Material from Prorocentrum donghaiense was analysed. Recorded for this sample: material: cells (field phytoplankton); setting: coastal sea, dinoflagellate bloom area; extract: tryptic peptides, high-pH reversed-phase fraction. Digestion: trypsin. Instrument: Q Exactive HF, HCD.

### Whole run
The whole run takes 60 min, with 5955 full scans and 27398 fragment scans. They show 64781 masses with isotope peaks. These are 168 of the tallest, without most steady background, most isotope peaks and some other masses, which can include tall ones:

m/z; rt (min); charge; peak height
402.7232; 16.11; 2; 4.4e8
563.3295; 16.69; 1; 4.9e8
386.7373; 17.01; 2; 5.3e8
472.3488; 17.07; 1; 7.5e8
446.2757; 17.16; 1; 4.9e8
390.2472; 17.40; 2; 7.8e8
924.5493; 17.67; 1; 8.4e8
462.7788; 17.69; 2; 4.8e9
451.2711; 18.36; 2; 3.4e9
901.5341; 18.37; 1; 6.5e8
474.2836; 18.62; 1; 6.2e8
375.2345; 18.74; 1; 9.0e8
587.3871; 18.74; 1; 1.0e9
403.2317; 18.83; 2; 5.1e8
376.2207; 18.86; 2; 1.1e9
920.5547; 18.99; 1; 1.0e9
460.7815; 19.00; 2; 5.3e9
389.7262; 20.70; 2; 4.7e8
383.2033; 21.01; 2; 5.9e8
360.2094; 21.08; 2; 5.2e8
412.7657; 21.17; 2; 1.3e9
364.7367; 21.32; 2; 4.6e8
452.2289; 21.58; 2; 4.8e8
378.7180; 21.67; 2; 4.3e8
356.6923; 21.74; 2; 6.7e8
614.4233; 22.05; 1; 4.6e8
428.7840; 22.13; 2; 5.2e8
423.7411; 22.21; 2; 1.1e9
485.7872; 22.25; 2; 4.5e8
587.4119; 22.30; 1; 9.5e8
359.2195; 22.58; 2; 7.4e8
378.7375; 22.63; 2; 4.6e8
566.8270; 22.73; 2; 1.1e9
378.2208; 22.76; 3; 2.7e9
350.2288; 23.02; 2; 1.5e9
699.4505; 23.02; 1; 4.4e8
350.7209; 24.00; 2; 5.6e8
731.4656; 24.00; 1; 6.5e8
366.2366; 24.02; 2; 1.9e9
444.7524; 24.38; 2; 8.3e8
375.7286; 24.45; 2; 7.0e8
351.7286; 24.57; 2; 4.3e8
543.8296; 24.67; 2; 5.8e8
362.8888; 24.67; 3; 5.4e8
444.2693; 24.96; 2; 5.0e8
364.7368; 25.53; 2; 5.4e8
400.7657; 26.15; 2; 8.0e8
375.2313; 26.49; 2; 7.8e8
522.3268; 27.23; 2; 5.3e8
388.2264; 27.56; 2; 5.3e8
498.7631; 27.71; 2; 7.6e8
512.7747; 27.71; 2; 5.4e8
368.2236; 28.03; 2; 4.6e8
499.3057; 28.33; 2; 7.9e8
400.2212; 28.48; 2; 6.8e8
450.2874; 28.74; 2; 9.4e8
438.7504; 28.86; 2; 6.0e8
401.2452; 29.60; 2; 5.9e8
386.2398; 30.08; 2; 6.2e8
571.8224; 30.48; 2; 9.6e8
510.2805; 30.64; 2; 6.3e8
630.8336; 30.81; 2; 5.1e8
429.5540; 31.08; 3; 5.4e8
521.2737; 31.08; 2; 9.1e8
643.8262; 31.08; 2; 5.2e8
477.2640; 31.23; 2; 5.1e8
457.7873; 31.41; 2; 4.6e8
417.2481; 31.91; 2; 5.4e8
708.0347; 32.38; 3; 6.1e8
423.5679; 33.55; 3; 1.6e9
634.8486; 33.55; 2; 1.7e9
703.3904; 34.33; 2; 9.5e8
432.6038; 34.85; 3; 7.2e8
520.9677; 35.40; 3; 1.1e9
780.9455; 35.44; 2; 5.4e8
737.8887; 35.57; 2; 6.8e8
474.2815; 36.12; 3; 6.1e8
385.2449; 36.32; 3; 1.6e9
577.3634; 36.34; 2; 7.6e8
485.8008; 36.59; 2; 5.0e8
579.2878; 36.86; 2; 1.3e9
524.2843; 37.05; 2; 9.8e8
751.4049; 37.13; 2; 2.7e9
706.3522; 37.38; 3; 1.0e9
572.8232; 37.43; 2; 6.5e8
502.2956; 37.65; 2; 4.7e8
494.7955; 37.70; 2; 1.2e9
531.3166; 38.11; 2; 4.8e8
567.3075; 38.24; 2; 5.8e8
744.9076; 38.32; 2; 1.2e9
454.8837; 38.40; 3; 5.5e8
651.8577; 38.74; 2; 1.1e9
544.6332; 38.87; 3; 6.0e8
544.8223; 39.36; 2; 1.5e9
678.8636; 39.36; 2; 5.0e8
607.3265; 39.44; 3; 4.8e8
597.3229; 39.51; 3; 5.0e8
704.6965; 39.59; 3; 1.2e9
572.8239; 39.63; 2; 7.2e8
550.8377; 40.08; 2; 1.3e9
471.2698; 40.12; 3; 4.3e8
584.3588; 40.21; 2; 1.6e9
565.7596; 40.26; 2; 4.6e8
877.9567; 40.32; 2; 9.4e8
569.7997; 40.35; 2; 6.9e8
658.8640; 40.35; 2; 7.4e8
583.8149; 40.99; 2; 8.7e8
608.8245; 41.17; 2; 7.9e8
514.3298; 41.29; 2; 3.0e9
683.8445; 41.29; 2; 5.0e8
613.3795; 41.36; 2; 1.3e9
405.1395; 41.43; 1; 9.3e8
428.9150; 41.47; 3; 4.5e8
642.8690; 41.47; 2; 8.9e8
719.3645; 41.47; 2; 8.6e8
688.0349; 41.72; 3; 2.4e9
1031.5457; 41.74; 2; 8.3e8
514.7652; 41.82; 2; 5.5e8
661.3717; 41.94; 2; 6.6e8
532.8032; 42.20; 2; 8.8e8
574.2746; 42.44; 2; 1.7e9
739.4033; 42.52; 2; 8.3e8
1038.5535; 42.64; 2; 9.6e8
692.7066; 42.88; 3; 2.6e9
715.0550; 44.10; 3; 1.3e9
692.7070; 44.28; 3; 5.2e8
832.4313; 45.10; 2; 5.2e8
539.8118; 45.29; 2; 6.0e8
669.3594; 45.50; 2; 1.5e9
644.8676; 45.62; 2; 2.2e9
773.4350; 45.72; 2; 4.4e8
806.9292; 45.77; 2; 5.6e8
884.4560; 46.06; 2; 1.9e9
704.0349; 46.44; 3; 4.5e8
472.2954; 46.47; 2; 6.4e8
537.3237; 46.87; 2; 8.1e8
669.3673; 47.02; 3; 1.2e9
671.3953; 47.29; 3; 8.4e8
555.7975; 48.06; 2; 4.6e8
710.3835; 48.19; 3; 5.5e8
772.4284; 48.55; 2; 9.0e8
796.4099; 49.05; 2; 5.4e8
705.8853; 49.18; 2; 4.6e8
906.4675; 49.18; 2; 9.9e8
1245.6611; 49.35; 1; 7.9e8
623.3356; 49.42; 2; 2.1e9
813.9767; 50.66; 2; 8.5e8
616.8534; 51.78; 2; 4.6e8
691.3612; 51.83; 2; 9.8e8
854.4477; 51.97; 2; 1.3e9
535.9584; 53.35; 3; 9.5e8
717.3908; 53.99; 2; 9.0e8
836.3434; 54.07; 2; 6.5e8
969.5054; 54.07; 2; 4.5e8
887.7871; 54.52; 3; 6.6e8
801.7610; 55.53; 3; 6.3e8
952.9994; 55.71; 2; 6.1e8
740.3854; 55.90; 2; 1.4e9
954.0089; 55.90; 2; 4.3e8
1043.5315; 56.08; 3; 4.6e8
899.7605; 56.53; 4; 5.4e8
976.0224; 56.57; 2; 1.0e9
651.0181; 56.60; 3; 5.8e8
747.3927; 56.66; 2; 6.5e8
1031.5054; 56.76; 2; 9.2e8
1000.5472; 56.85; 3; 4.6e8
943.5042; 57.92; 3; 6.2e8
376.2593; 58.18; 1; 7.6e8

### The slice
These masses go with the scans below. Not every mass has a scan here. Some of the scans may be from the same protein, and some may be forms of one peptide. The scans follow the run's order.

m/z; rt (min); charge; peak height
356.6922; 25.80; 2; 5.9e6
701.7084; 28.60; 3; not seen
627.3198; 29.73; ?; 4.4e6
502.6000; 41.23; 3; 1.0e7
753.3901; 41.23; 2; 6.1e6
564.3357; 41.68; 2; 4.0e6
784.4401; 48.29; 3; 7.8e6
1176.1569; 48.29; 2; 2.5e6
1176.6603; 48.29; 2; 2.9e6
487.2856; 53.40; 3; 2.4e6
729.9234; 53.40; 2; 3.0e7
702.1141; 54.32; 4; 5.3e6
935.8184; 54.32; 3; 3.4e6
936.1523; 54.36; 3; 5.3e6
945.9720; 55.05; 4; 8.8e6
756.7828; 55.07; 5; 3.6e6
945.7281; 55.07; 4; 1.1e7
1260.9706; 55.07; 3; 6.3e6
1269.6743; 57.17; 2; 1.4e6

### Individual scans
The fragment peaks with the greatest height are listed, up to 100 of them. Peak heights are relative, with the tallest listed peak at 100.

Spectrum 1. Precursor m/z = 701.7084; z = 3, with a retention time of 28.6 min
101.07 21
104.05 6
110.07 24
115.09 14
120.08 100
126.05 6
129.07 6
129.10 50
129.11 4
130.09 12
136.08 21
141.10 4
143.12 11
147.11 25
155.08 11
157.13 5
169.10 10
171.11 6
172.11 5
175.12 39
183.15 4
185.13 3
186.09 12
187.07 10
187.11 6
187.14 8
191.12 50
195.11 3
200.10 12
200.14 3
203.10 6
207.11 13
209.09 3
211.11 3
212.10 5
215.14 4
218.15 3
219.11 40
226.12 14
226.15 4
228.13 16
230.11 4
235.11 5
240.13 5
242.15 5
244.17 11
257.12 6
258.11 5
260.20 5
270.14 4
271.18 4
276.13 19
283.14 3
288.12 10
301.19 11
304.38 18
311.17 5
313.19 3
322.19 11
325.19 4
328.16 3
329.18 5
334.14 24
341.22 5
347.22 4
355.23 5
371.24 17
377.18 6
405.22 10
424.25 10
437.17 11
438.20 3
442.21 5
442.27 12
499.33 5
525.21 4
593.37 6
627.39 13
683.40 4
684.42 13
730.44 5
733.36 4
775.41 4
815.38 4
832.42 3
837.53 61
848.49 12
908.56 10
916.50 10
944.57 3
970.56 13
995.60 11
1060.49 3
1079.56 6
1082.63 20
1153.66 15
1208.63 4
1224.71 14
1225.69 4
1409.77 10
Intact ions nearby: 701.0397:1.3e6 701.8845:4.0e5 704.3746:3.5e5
Ranking:
1. FAGETSVGEAASSAPLGAKPVR isolated at M+1 [very likely]
Peak labels: 175.12 -> y1, 371.24 -> y3, 499.33 -> y4, 627.39 -> y6, 837.53 -> y8, 908.56 -> y9, 995.60 -> y10, 1082.63 -> y11, 1153.66 -> y12, 1224.71 -> y13, 219.11 -> b2, 276.13 -> b3, 191.12 -> a2, 212.10 -> internal AAS-H2O, 230.11 -> internal AAS, 242.15 -> internal LGA, 258.11 -> internal AGE, 288.12 -> internal GET, 120.08 -> immonium F, 129.11 -> immonium R

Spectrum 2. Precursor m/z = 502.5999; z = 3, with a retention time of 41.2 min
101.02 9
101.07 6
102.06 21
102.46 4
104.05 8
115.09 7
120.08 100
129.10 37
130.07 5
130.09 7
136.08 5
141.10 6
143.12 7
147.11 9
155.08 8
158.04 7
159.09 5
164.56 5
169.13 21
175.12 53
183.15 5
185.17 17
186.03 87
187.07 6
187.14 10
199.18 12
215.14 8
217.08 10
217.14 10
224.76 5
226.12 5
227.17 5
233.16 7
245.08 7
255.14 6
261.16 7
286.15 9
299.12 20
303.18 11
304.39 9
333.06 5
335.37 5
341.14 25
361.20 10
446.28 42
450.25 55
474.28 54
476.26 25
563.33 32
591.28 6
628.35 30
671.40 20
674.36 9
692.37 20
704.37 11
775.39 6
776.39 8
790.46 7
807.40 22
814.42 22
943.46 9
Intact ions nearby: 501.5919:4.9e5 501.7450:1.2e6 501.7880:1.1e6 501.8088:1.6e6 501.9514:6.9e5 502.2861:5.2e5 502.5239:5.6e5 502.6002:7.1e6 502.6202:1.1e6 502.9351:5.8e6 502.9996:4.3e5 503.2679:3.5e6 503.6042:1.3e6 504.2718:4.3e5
Ranking:
1. RFGLPGADELFQR [near certain]
Peak labels: 175.12 -> y1, 303.18 -> y2, 450.25 -> y3, 563.33 -> y4, 692.37 -> y5, 807.40 -> y6, 361.20 -> b3, 474.28 -> b4, 628.35 -> b6, 814.42 -> b8, 943.46 -> b9, 286.15 -> y2-NH3, 674.36 -> y5-H2O, 446.28 -> a4, 155.08 -> internal PG, 187.07 -> internal AD, 217.08 -> internal DE-CO, 226.12 -> internal PGA, 233.16 -> internal LF-CO, 245.08 -> internal DE, 261.16 -> internal LF, 341.14 -> internal PGAD, 101.07 -> immonium Q, 102.06 -> immonium E, 120.08 -> immonium F

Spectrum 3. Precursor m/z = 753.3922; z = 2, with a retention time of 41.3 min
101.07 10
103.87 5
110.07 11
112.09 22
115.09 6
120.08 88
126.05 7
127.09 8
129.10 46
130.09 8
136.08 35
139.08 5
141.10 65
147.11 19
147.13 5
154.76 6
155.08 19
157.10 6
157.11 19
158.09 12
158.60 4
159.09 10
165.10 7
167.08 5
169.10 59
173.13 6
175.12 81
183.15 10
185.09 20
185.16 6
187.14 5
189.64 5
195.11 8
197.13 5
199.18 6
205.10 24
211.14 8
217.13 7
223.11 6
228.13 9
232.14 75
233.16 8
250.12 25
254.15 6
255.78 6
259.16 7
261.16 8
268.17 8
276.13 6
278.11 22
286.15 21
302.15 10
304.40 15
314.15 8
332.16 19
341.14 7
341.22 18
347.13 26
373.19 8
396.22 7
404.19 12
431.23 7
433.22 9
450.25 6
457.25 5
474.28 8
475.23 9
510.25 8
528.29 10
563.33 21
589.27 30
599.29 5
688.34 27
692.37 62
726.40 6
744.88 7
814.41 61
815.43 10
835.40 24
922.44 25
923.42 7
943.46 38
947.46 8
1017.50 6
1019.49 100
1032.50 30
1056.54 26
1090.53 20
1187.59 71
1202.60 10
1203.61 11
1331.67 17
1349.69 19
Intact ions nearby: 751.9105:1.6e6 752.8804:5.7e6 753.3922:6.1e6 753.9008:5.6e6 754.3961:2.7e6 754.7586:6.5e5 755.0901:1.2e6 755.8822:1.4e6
The same neutral mass as scan 2, at another charge and at about the same time. The peaks in common include that scan's b4, b8, b9, y1, y3, y4 and y5.
Ranking:
1. RFGLPGADELFQR [very likely]
Peak labels: 175.12 -> y1, 450.25 -> y3, 563.33 -> y4, 692.37 -> y5, 1032.50 -> y9, 1202.60 -> y11, 1349.69 -> y12, 474.28 -> b4, 814.41 -> b8, 943.46 -> b9, 1056.54 -> b10, 1203.61 -> b11, 1331.67 -> b12, 157.11 -> y1-H2O, 158.09 -> y1-NH3, 286.15 -> y2-NH3, 433.22 -> y3-NH3, 457.25 -> b4-NH3, 744.88 -> precursor-NH3++, 268.17 -> internal GLP, 341.14 -> internal PGAD, 101.07 -> immonium Q, 112.09 -> immonium R-NH3, 120.08 -> immonium F

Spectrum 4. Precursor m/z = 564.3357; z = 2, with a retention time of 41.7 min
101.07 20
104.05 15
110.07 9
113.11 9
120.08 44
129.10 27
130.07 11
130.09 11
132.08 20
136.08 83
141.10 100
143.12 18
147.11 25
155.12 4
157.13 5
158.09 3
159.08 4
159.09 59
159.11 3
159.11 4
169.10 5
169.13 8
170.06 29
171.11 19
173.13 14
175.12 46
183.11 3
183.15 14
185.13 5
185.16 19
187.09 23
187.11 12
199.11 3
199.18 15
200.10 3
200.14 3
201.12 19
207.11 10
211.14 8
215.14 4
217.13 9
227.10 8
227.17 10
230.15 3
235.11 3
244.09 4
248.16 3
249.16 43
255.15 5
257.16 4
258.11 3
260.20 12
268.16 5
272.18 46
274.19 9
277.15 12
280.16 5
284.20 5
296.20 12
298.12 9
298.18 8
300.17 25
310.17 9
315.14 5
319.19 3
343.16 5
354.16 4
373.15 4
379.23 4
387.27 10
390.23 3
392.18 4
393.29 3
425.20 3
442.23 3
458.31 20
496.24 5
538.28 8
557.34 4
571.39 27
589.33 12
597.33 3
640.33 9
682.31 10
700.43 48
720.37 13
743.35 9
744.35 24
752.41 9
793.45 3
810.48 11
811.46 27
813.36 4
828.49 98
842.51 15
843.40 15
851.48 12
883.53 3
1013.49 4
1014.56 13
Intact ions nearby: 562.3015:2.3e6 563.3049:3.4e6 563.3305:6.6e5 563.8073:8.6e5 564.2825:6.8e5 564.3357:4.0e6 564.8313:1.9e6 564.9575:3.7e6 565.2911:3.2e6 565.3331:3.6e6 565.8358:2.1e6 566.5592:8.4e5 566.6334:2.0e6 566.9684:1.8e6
Ranking:
1. IWQELALVR [very likely]
Peak labels: 175.12 -> y1, 274.19 -> y2, 387.27 -> y3, 458.31 -> y4, 571.39 -> y5, 700.43 -> y6, 828.49 -> y7, 300.17 -> b2, 158.09 -> y1-NH3, 257.16 -> y2-NH3, 810.48 -> y7-H2O, 811.46 -> y7-NH3, 272.18 -> a2, 284.20 -> internal ALV, 442.23 -> internal QELA, 101.07 -> immonium Q, 159.09 -> immonium W

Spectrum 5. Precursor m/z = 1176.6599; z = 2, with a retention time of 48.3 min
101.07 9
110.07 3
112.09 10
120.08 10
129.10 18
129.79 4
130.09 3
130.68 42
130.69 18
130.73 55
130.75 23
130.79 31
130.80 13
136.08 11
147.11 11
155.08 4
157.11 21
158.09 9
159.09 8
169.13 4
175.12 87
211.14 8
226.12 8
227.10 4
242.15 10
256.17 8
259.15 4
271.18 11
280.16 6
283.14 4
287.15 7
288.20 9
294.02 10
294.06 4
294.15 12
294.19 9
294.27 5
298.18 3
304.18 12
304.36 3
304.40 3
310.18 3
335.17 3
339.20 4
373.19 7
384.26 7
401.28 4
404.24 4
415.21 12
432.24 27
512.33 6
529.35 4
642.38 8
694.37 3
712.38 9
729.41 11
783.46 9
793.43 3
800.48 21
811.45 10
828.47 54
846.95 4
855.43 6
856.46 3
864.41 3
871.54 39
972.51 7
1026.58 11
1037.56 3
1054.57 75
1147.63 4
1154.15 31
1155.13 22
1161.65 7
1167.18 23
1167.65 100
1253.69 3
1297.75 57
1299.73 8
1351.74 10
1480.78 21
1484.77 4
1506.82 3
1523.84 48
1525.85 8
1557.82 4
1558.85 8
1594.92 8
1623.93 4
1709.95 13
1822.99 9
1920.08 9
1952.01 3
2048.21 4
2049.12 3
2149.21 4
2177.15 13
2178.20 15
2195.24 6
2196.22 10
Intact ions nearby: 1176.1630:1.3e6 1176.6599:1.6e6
Ranking:
1. RFQPISVPEPTVEQTIQILR isolated at M+1 [near certain]
Peak labels: 175.12 -> y1, 288.20 -> y2, 401.28 -> y3, 529.35 -> y4, 871.54 -> y7, 1297.75 -> y11, 1523.84 -> y13, 1709.95 -> y15, 1920.08 -> y17, 304.18 -> b2, 432.24 -> b3, 642.38 -> b5, 729.41 -> b6, 828.47 -> b7, 1054.57 -> b9, 1351.74 -> b12, 1480.78 -> b13, 1822.99 -> b16, 157.11 -> y1-H2O, 158.09 -> y1-NH3, 271.18 -> y2-NH3, 384.26 -> y3-NH3, 512.33 -> y4-NH3, 1506.82 -> y13-NH3, 2178.20 -> y19-NH3, 287.15 -> b2-NH3, 415.21 -> b3-NH3, 712.38 -> b6-NH3, 811.45 -> b7-NH3, 404.24 -> a3, 800.48 -> a7, 1026.58 -> a9, 1167.65 -> precursor-NH3++, 211.14 -> internal PI, 226.12 -> internal QP, 227.10 -> internal PE, 242.15 -> internal IQ, 280.16 -> internal PIS-H2O, 298.18 -> internal PIS, 339.20 -> internal QPI, 373.19 -> internal FQP, 101.07 -> immonium Q, 112.09 -> immonium R-NH3, 120.08 -> immonium F

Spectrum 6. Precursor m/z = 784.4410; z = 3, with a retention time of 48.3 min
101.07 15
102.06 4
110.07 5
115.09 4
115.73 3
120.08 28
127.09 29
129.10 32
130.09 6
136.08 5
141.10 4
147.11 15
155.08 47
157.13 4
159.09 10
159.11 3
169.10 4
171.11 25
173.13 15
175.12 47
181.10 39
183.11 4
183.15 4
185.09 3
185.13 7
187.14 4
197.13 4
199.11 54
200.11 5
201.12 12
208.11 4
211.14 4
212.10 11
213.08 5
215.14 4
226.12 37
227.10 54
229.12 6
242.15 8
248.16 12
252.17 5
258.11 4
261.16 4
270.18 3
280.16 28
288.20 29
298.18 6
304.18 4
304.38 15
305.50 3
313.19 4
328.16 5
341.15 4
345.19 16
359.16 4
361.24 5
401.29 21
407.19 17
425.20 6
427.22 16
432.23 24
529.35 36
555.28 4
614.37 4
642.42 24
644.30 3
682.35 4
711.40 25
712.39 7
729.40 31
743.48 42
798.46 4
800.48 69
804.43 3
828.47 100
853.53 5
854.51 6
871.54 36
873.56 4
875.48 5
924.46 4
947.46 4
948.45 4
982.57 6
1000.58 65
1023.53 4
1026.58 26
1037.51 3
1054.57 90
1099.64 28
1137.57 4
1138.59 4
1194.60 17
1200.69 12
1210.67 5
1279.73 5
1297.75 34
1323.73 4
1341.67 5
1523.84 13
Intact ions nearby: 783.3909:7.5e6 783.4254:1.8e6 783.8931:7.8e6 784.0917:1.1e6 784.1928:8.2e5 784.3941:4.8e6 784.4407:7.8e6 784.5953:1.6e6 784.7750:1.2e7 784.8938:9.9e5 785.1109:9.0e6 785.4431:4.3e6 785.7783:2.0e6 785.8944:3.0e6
Ranking:
1. RFQPISVPEPTVEQTIQILR [near certain]
Peak labels: 175.12 -> y1, 288.20 -> y2, 401.29 -> y3, 529.35 -> y4, 642.42 -> y5, 743.48 -> y6, 871.54 -> y7, 1000.58 -> y8, 1099.64 -> y9, 1200.69 -> y10, 1297.75 -> y11, 1523.84 -> y13, 304.18 -> b2, 432.23 -> b3, 729.40 -> b6, 828.47 -> b7, 1054.57 -> b9, 853.53 -> y7-H2O, 854.51 -> y7-NH3, 982.57 -> y8-H2O, 1279.73 -> y11-H2O, 208.11 -> b3-NH3++, 711.40 -> b6-H2O, 800.48 -> a7, 171.11 -> internal PT-CO, 173.13 -> internal IS-CO, 181.10 -> internal PT-H2O, 183.11 -> internal IS-H2O, 183.15 -> internal PI-CO, 187.14 -> internal TI-CO, 197.13 -> internal VP, 199.11 -> internal PT, 201.12 -> internal IS, 211.14 -> internal PI, 215.14 -> internal TI, 226.12 -> internal QP, 227.10 -> internal PE, 229.12 -> internal VE, 242.15 -> internal IQ, 258.11 -> internal EQ, 280.16 -> internal PIS-H2O, 298.18 -> internal PIS, 425.20 -> internal PEPT, 427.22 -> internal EPTV, 555.28 -> internal PTVEQ, 101.07 -> immonium Q, 102.06 -> immonium E, 120.08 -> immonium F

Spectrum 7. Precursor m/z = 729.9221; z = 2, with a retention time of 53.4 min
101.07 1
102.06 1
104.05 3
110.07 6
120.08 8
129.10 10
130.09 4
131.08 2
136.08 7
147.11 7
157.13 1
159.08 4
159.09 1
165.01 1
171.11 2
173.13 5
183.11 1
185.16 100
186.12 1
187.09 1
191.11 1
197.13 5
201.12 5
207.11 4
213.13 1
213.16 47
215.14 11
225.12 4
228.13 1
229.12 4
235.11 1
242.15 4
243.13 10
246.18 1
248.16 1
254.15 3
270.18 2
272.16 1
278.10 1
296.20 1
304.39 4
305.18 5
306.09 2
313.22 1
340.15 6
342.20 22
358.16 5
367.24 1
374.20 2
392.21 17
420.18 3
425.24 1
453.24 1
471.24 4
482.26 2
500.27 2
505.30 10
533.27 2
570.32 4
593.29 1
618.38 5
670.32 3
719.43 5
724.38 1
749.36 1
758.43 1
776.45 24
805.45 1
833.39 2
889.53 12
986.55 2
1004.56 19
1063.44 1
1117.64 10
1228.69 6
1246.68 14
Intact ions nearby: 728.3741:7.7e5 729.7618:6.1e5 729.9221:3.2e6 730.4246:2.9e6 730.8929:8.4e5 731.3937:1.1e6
Ranking:
1. VIELDLGTLLSGTK [near certain]
Peak labels: 147.11 -> y1, 248.16 -> y2, 305.18 -> y3, 392.21 -> y4, 505.30 -> y5, 618.38 -> y6, 719.43 -> y7, 776.45 -> y8, 889.53 -> y9, 1004.56 -> y10, 1117.64 -> y11, 1246.68 -> y12, 213.16 -> b2, 342.20 -> b3, 570.32 -> b5, 129.10 -> y1-H2O, 130.09 -> y1-NH3, 374.20 -> y4-H2O, 758.43 -> y8-H2O, 986.55 -> y10-H2O, 185.16 -> a2, 131.08 -> internal GT-CO, 159.08 -> internal GT, 171.11 -> internal LG, 173.13 -> internal LS-CO, 183.11 -> internal LS-H2O, 197.13 -> internal TL-H2O, 201.12 -> internal LS, 215.14 -> internal TL, 225.12 -> internal IE-H2O, 229.12 -> internal LD, 243.13 -> internal IE, 254.15 -> internal LGT-H2O, 272.16 -> internal LGT, 340.15 -> internal ELD-H2O, 358.16 -> internal ELD, 471.24 -> internal IELD, 102.06 -> immonium E

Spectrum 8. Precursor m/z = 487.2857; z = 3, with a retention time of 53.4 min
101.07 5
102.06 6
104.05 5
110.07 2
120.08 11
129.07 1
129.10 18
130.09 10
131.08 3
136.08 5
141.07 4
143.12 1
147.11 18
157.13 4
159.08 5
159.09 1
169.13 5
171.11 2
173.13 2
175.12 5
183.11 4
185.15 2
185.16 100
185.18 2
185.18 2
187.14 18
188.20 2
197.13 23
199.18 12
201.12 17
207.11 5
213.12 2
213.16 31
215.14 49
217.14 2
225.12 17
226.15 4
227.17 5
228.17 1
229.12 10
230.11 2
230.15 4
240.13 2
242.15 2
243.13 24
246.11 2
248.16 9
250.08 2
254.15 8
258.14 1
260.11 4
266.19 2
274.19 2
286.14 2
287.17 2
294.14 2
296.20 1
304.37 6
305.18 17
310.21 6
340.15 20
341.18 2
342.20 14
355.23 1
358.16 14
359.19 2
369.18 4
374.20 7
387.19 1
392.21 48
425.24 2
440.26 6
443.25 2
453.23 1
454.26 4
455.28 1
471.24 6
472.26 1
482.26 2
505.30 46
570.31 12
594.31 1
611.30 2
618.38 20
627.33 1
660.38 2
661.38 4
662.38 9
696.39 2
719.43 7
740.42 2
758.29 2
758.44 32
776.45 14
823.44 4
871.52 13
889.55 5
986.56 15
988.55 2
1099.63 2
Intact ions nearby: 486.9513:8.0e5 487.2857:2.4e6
Ranking:
1. VIELDLGTLLSGTK isolated at M+1 [near certain]
Peak labels: 147.11 -> y1, 248.16 -> y2, 305.18 -> y3, 392.21 -> y4, 505.30 -> y5, 618.38 -> y6, 719.43 -> y7, 776.45 -> y8, 213.16 -> b2, 342.20 -> b3, 455.28 -> b4, 570.31 -> b5, 740.42 -> b7, 129.10 -> y1-H2O, 130.09 -> y1-NH3, 230.15 -> y2-H2O, 287.17 -> y3-H2O, 374.20 -> y4-H2O, 758.44 -> y8-H2O, 871.52 -> y9-H2O, 986.56 -> y10-H2O, 1099.63 -> y11-H2O, 185.16 -> a2, 131.08 -> internal GT-CO, 141.07 -> internal GT-H2O, 143.12 -> internal LG-CO, 159.08 -> internal GT, 171.11 -> internal LG, 173.13 -> internal LS-CO, 183.11 -> internal LS-H2O, 187.14 -> internal TL-CO, 197.13 -> internal TL-H2O, 199.18 -> internal LL-CO, 201.12 -> internal LS, 215.14 -> internal TL, 225.12 -> internal IE-H2O, 227.17 -> internal LL, 229.12 -> internal LD, 240.13 -> internal LSG-H2O, 243.13 -> internal IE, 246.11 -> internal SGT, 258.14 -> internal LSG, 286.14 -> internal DLG, 340.15 -> internal ELD-H2O, 358.16 -> internal ELD, 359.19 -> internal LSGT, 387.19 -> internal DLGT, 471.24 -> internal IELD, 102.06 -> immonium E

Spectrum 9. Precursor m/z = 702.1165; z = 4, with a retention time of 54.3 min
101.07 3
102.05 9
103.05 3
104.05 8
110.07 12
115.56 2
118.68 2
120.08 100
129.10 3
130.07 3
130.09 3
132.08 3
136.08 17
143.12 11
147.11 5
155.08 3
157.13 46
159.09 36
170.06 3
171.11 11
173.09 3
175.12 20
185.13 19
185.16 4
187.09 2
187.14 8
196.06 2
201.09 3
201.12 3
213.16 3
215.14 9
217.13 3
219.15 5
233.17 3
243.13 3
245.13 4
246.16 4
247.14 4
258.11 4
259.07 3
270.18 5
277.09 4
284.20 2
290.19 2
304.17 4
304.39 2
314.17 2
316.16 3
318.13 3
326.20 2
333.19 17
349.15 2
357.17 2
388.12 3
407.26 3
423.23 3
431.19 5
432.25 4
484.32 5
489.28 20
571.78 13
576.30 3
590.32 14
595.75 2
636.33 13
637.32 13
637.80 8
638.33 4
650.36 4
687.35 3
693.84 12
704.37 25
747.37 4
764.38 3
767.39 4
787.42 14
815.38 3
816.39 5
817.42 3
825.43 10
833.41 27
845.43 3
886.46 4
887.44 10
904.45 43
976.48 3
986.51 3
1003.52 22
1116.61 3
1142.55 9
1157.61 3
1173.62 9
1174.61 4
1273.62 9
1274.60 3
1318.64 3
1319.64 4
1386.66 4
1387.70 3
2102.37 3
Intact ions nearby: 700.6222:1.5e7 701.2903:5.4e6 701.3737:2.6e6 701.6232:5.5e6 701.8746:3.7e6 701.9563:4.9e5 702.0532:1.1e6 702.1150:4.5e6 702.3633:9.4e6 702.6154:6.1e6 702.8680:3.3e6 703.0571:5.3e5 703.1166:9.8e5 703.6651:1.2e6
Ranking:
1. RLGHDFVSTEMLFVGIVAENTGVSAR [near certain]
Peak labels: 175.12 -> y1, 246.16 -> y2, 333.19 -> y3, 432.25 -> y4, 489.28 -> y5, 590.32 -> y6, 704.37 -> y7, 833.41 -> y8, 904.45 -> y9, 1003.52 -> y10, 1116.61 -> y11, 1173.62 -> y12, 825.43 -> b7, 1142.55 -> b10, 571.78 -> b10++, 693.84 -> b12++, 767.39 -> b13++, 845.43 -> b15++, 316.16 -> y3-NH3, 687.35 -> y7-NH3, 816.39 -> y8-NH3, 143.12 -> internal LG-CO, 171.11 -> internal LG, 173.09 -> internal AE-CO, 185.16 -> internal IV-CO, 201.09 -> internal AE, 213.16 -> internal IV, 219.15 -> internal FV-CO, 245.13 -> internal ML, 247.14 -> internal FV, 270.18 -> internal VGI, 284.20 -> internal IVA, 304.17 -> internal FVG, 318.13 -> internal STE, 102.05 -> immonium E, 104.05 -> immonium M, 110.07 -> immonium H, 120.08 -> immonium F

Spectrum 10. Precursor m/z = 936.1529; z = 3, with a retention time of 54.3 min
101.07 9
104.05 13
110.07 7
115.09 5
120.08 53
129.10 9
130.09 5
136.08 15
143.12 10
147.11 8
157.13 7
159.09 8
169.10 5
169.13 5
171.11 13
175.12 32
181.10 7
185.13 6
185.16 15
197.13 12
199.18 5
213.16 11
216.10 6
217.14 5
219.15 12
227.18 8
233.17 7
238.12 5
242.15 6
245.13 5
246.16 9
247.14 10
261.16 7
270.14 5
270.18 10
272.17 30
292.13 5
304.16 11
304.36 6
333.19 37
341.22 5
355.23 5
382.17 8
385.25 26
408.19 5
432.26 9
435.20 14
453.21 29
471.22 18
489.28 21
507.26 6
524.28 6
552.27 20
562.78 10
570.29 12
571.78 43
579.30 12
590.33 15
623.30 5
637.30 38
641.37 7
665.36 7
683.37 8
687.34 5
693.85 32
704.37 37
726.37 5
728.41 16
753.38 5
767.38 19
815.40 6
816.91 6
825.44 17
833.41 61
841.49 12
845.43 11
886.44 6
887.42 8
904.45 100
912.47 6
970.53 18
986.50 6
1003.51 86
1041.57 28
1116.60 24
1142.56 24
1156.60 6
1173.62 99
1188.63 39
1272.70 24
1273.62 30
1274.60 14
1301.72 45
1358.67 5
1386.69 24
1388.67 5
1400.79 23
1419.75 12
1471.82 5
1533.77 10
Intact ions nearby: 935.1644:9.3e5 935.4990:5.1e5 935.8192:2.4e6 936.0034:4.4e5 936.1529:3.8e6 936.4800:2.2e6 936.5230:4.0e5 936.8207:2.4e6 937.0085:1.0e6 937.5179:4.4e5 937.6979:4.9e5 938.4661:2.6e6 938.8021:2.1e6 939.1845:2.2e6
Ranking:
1. RLGHDFVSTEMLFVGIVAENTGVSAR isolated at M+1 [near certain]
Peak labels: 175.12 -> y1, 246.16 -> y2, 333.19 -> y3, 432.26 -> y4, 489.28 -> y5, 590.33 -> y6, 704.37 -> y7, 833.41 -> y8, 904.45 -> y9, 1003.51 -> y10, 1116.60 -> y11, 1173.62 -> y12, 1272.70 -> y13, 1419.75 -> y14, 579.30 -> b5, 726.37 -> b6, 825.44 -> b7, 912.47 -> b8, 507.26 -> b9++, 1142.56 -> b10, 571.78 -> b10++, 637.30 -> b11++, 1386.69 -> b12, 693.85 -> b12++, 767.38 -> b13++, 816.91 -> b14++, 845.43 -> b15++, 687.34 -> y7-NH3, 815.40 -> y8-H2O, 886.44 -> y9-H2O, 887.42 -> y9-NH3, 986.50 -> y10-NH3, 1156.60 -> y12-NH3, 562.78 -> b10-H2O++, 143.12 -> internal LG-CO, 171.11 -> internal LG, 185.16 -> internal IV-CO, 213.16 -> internal IV, 216.10 -> internal NT, 217.14 -> internal ML-CO, 219.15 -> internal FV-CO, 233.17 -> internal LF-CO, 245.13 -> internal ML, 247.14 -> internal FV, 261.16 -> internal LF, 270.18 -> internal VGI, 304.16 -> internal FVG, 341.22 -> internal GIVA, 104.05 -> immonium M, 110.07 -> immonium H, 120.08 -> immonium F

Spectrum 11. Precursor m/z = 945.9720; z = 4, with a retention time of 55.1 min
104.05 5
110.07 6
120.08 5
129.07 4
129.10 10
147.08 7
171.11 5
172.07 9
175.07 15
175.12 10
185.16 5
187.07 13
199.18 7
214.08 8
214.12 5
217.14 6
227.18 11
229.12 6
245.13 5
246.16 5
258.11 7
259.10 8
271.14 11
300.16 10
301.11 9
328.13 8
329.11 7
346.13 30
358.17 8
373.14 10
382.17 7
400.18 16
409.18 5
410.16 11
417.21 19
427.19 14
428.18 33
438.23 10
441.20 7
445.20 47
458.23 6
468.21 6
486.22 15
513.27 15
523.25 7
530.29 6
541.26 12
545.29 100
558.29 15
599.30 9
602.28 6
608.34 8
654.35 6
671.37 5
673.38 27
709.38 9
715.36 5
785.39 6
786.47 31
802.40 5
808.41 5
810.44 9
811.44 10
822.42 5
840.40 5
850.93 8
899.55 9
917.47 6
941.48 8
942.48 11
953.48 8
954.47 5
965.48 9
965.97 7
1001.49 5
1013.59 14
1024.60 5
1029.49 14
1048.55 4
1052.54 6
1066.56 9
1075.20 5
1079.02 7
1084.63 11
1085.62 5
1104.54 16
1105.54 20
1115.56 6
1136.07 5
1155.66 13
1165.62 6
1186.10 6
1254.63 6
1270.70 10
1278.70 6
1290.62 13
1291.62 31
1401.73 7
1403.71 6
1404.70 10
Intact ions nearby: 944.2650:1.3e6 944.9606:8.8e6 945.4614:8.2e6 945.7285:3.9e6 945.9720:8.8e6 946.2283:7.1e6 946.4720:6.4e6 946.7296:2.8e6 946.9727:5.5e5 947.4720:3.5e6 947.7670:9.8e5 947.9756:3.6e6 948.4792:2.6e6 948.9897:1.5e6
Ranking:
1. SSGNVILMIDEIHTLVGAGGDGGGGAMDAANILKPAMAR isolated at M+1 [near certain]
Peak labels: 175.12 -> y1, 246.16 -> y2, 545.29 -> y5, 673.38 -> y6, 786.47 -> y7, 899.55 -> y8, 1013.59 -> y9, 1084.63 -> y10, 1155.66 -> y11, 1270.70 -> y12, 1401.73 -> y13, 822.42 -> y17++, 850.93 -> y18++, 965.48 -> y21++, 1029.49 -> y23++, 1079.02 -> y24++, 1186.10 -> y26++, 1254.63 -> y27++, 917.47 -> y29+++, 175.07 -> b2, 346.13 -> b4, 445.20 -> b5, 558.29 -> b6, 671.37 -> b7, 802.40 -> b8, 214.08 -> b3-H2O, 328.13 -> b4-H2O, 329.11 -> b4-NH3, 427.19 -> b5-H2O, 428.18 -> b5-NH3, 541.26 -> b6-NH3, 654.35 -> b7-NH3, 785.39 -> b8-NH3, 147.08 -> a2, 417.21 -> a5, 530.29 -> a6, 941.48 -> precursor-NH3++++, 129.07 -> internal GA, 172.07 -> internal GN, 187.07 -> internal DA, 199.18 -> internal IL-CO, 214.12 -> internal NV, 217.14 -> internal LM-CO, 227.18 -> internal IL, 229.12 -> internal ID, 245.13 -> internal LM, 258.11 -> internal DAA, 259.10 -> internal SGN, 271.14 -> internal GNV, 301.11 -> internal AGGD, 358.17 -> internal SGNV, 104.05 -> immonium M, 110.07 -> immonium H

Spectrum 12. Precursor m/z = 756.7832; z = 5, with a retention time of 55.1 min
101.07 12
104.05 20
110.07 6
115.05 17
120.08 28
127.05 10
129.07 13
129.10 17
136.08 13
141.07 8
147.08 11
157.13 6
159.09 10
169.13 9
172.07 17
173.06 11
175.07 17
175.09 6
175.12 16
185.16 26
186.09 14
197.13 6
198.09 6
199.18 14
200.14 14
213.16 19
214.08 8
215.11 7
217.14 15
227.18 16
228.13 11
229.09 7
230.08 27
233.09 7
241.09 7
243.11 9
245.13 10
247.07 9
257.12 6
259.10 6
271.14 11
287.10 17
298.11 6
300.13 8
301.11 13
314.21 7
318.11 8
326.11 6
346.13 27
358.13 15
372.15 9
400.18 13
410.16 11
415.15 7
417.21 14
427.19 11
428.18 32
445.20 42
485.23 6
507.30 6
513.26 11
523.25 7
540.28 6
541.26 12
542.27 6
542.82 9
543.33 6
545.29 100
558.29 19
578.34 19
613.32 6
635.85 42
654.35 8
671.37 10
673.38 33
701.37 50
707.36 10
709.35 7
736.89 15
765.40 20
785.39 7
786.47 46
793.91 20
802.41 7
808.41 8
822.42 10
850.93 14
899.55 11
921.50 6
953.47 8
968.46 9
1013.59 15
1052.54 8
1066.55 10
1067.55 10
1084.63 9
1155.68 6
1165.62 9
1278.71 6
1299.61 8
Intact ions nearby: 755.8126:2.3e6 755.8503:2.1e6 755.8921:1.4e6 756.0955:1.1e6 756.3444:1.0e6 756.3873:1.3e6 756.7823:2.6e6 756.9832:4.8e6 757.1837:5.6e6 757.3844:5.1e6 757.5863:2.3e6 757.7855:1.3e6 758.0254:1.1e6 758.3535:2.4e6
Ranking:
1. SSGNVILMIDEIHTLVGAGGDGGGGAMDAANILKPAMAR [near certain]
Peak labels: 175.12 -> y1, 545.29 -> y5, 673.38 -> y6, 786.47 -> y7, 899.55 -> y8, 1013.59 -> y9, 507.30 -> y9++, 1084.63 -> y10, 542.82 -> y10++, 578.34 -> y11++, 635.85 -> y12++, 701.37 -> y13++, 736.89 -> y14++, 765.40 -> y15++, 793.91 -> y16++, 822.42 -> y17++, 850.93 -> y18++, 175.07 -> b2, 346.13 -> b4, 445.20 -> b5, 558.29 -> b6, 671.37 -> b7, 802.41 -> b8, 214.08 -> b3-H2O, 428.18 -> b5-NH3, 540.28 -> b6-H2O, 541.26 -> b6-NH3, 654.35 -> b7-NH3, 147.08 -> a2, 417.21 -> a5, 101.07 -> internal GA-CO, 115.05 -> internal GG, 129.07 -> internal GA, 172.07 -> internal GN, 173.06 -> internal GD, 185.16 -> internal VI-CO, 186.09 -> internal AN, 199.18 -> internal IL-CO, 200.14 -> internal NI-CO, 213.16 -> internal VI, 217.14 -> internal LM-CO, 227.18 -> internal IL, 228.13 -> internal NI, 229.09 -> internal GGGG, 230.08 -> internal GGD, 241.09 -> internal SGN-H2O, 243.11 -> internal GAGG, 245.13 -> internal LM, 247.07 -> internal MD, 257.12 -> internal AAN, 259.10 -> internal SGN, 271.14 -> internal GNV, 287.10 -> internal GGDG, 301.11 -> internal AGGD, 314.21 -> internal TLV, 372.15 -> internal DAAN, 104.05 -> immonium M, 110.07 -> immonium H

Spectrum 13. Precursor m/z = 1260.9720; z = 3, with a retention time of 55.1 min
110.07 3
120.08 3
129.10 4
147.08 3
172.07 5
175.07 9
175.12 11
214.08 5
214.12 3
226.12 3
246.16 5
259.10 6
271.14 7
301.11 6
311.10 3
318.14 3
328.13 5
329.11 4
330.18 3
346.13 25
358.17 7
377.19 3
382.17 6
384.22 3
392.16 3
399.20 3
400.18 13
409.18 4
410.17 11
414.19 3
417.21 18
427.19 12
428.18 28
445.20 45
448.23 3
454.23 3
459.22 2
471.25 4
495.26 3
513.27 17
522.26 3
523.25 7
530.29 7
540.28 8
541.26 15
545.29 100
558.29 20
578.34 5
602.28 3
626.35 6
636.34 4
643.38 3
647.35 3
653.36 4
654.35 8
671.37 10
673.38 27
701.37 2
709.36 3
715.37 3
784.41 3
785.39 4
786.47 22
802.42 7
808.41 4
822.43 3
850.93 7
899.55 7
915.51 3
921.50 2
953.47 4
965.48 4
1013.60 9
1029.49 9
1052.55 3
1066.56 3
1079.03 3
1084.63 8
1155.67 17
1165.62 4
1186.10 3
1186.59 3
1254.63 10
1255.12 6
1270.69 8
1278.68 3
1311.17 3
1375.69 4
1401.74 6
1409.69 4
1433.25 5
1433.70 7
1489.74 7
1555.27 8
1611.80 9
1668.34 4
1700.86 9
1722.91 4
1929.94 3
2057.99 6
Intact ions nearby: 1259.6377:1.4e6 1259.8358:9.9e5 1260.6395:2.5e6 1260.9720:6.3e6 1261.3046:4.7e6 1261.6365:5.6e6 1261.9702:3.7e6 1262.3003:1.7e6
Ranking:
1. SSGNVILMIDEIHTLVGAGGDGGGGAMDAANILKPAMAR isolated at M+1 [near certain]
Peak labels: 175.12 -> y1, 246.16 -> y2, 377.19 -> y3, 448.23 -> y4, 545.29 -> y5, 673.38 -> y6, 786.47 -> y7, 899.55 -> y8, 1013.60 -> y9, 1084.63 -> y10, 1155.67 -> y11, 578.34 -> y11++, 1270.69 -> y12, 1401.74 -> y13, 701.37 -> y13++, 822.43 -> y17++, 1700.86 -> y18, 850.93 -> y18++, 1929.94 -> y21, 965.48 -> y21++, 2057.99 -> y23, 1029.49 -> y23++, 1079.03 -> y24++, 1186.10 -> y26++, 1254.63 -> y27++, 1311.17 -> y28++, 1375.69 -> y29++, 1489.74 -> y31++, 1555.27 -> y32++, 1611.80 -> y33++, 1668.34 -> y34++, 175.07 -> b2, 346.13 -> b4, 445.20 -> b5, 558.29 -> b6, 671.37 -> b7, 802.42 -> b8, 915.51 -> b9, 1409.69 -> b13, 1722.91 -> b16, 214.08 -> b3-H2O, 328.13 -> b4-H2O, 329.11 -> b4-NH3, 427.19 -> b5-H2O, 428.18 -> b5-NH3, 540.28 -> b6-H2O, 541.26 -> b6-NH3, 653.36 -> b7-H2O, 654.35 -> b7-NH3, 784.41 -> b8-H2O, 785.39 -> b8-NH3, 147.08 -> a2, 318.14 -> a4, 417.21 -> a5, 530.29 -> a6, 643.38 -> a7, 172.07 -> internal GN, 214.12 -> internal NV, 259.10 -> internal SGN, 271.14 -> internal GNV, 301.11 -> internal AGGD, 358.17 -> internal SGNV, 384.22 -> internal GNVI, 110.07 -> immonium H

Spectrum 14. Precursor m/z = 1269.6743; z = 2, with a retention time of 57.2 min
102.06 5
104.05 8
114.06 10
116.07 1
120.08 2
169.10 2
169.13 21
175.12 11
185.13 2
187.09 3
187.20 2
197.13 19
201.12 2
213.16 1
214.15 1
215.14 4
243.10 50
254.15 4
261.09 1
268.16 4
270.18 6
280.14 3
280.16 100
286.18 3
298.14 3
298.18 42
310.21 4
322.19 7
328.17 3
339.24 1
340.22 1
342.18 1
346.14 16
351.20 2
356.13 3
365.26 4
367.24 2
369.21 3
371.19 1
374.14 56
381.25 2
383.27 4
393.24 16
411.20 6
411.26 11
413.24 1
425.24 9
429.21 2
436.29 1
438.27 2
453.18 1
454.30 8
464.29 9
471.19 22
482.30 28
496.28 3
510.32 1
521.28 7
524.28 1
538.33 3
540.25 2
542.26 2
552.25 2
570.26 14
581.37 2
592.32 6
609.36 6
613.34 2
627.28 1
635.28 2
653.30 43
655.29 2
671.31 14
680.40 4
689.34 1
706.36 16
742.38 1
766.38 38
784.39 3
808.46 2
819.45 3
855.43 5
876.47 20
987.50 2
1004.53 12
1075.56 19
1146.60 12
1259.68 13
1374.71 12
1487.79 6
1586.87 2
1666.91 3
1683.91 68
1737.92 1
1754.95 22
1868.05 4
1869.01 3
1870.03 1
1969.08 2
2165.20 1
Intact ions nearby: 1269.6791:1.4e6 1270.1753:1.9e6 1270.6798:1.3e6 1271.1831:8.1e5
Ranking:
1. (+42.01)-AEMPVTLAPVIDLAAQGINAQAFR [near certain]
Peak labels: 175.12 -> y1, 322.19 -> y2, 521.28 -> y4, 592.32 -> y5, 706.36 -> y6, 819.45 -> y7, 876.47 -> y8, 1004.53 -> y9, 1075.56 -> y10, 1146.60 -> y11, 1259.68 -> y12, 1374.71 -> y13, 1487.79 -> y14, 1586.87 -> y15, 1683.91 -> y16, 1754.95 -> y17, 1868.05 -> y18, 1969.08 -> y19, 2165.20 -> y21, 114.06 -> b1, 243.10 -> b2, 374.14 -> b3, 471.19 -> b4, 570.26 -> b5, 671.31 -> b6, 784.39 -> b7, 855.43 -> b8, 689.34 -> y6-NH3, 987.50 -> y9-NH3, 1737.92 -> y17-NH3, 356.13 -> b3-H2O, 453.18 -> b4-H2O, 552.25 -> b5-H2O, 653.30 -> b6-H2O, 766.38 -> b7-H2O, 346.14 -> a3, 542.26 -> a5, 169.10 -> internal AP, 169.13 -> internal PV-CO, 185.13 -> internal LA, 197.13 -> internal PV, 201.12 -> internal VT, 213.16 -> internal VI, 215.14 -> internal TL, 261.09 -> internal EM, 268.16 -> internal APV, 280.16 -> internal PVT-H2O, 286.18 -> internal TLA, 298.18 -> internal PVT, 310.21 -> internal PVI, 328.17 -> internal MPV, 371.19 -> internal DLAA, 381.25 -> internal LAPV, 411.26 -> internal PVTL, 413.24 -> internal IDLA, 425.24 -> internal PVID, 429.21 -> internal MPVT, 482.30 -> internal PVTLA, 609.36 -> internal PVIDLA, 102.06 -> immonium E, 104.05 -> immonium M, 120.08 -> immonium F

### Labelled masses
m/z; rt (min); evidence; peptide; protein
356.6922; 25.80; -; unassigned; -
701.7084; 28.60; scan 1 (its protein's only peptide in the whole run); FAGETSVGEAASSAPLGAKPVR isolated at M+1; cGMP-dependent protein kinase (A0ABN9T1W8) (rests on one peptide)
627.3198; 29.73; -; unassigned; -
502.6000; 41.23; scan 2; RFGLPGADELFQR; Clathrin heavy chain (A0ABN9RQ16)
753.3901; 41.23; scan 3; RFGLPGADELFQR; Clathrin heavy chain (A0ABN9RQ16)
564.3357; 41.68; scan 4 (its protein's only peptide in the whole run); IWQELALVR; OBG-type G domain-containing protein (A0ABN9S9G1) (rests on one peptide)
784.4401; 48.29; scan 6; RFQPISVPEPTVEQTIQILR; Clp R domain-containing protein (A0ABN9WV57)
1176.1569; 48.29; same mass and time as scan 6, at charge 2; RFQPISVPEPTVEQTIQILR; Clp R domain-containing protein (A0ABN9WV57)
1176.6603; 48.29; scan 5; RFQPISVPEPTVEQTIQILR isolated at M+1; Clp R domain-containing protein (A0ABN9WV57)
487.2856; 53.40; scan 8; VIELDLGTLLSGTK isolated at M+1; Clp R domain-containing protein (A0ABN9WV57)
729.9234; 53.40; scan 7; VIELDLGTLLSGTK; Clp R domain-containing protein (A0ABN9WV57)
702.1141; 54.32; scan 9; RLGHDFVSTEMLFVGIVAENTGVSAR; Clp R domain-containing protein (A0ABN9WV57)
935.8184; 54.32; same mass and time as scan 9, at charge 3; RLGHDFVSTEMLFVGIVAENTGVSAR; Clp R domain-containing protein (A0ABN9WV57)
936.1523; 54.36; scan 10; RLGHDFVSTEMLFVGIVAENTGVSAR isolated at M+1; Clp R domain-containing protein (A0ABN9WV57)
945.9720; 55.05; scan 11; SSGNVILMIDEIHTLVGAGGDGGGGAMDAANILKPAMAR isolated at M+1; Clp R domain-containing protein (A0ABN9WV57)
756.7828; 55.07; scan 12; SSGNVILMIDEIHTLVGAGGDGGGGAMDAANILKPAMAR; Clp R domain-containing protein (A0ABN9WV57)
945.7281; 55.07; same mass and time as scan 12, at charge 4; SSGNVILMIDEIHTLVGAGGDGGGGAMDAANILKPAMAR; Clp R domain-containing protein (A0ABN9WV57)
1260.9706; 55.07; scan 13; SSGNVILMIDEIHTLVGAGGDGGGGAMDAANILKPAMAR isolated at M+1; Clp R domain-containing protein (A0ABN9WV57)
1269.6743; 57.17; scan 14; (+42.01)-AEMPVTLAPVIDLAAQGINAQAFR; Clathrin heavy chain (A0ABN9RQ16)

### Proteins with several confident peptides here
- Scans 2, 3 and 14: 2 peptides of Clathrin heavy chain (PCOR1329_LOCUS22680, A0ABN9RQ16, Prorocentrum cordatum). These scans cover residues 2-25 and 372-384 of its 985 residues.
- Scans 5, 6, 7, 8, 9, 10, 11, 12 and 13: 4 peptides of Clp R domain-containing protein (PCOR1329_LOCUS69694, A0ABN9WV57, Prorocentrum cordatum). These scans cover residues 70-95, 295-308, 326-364 and 391-410 of its 629 residues.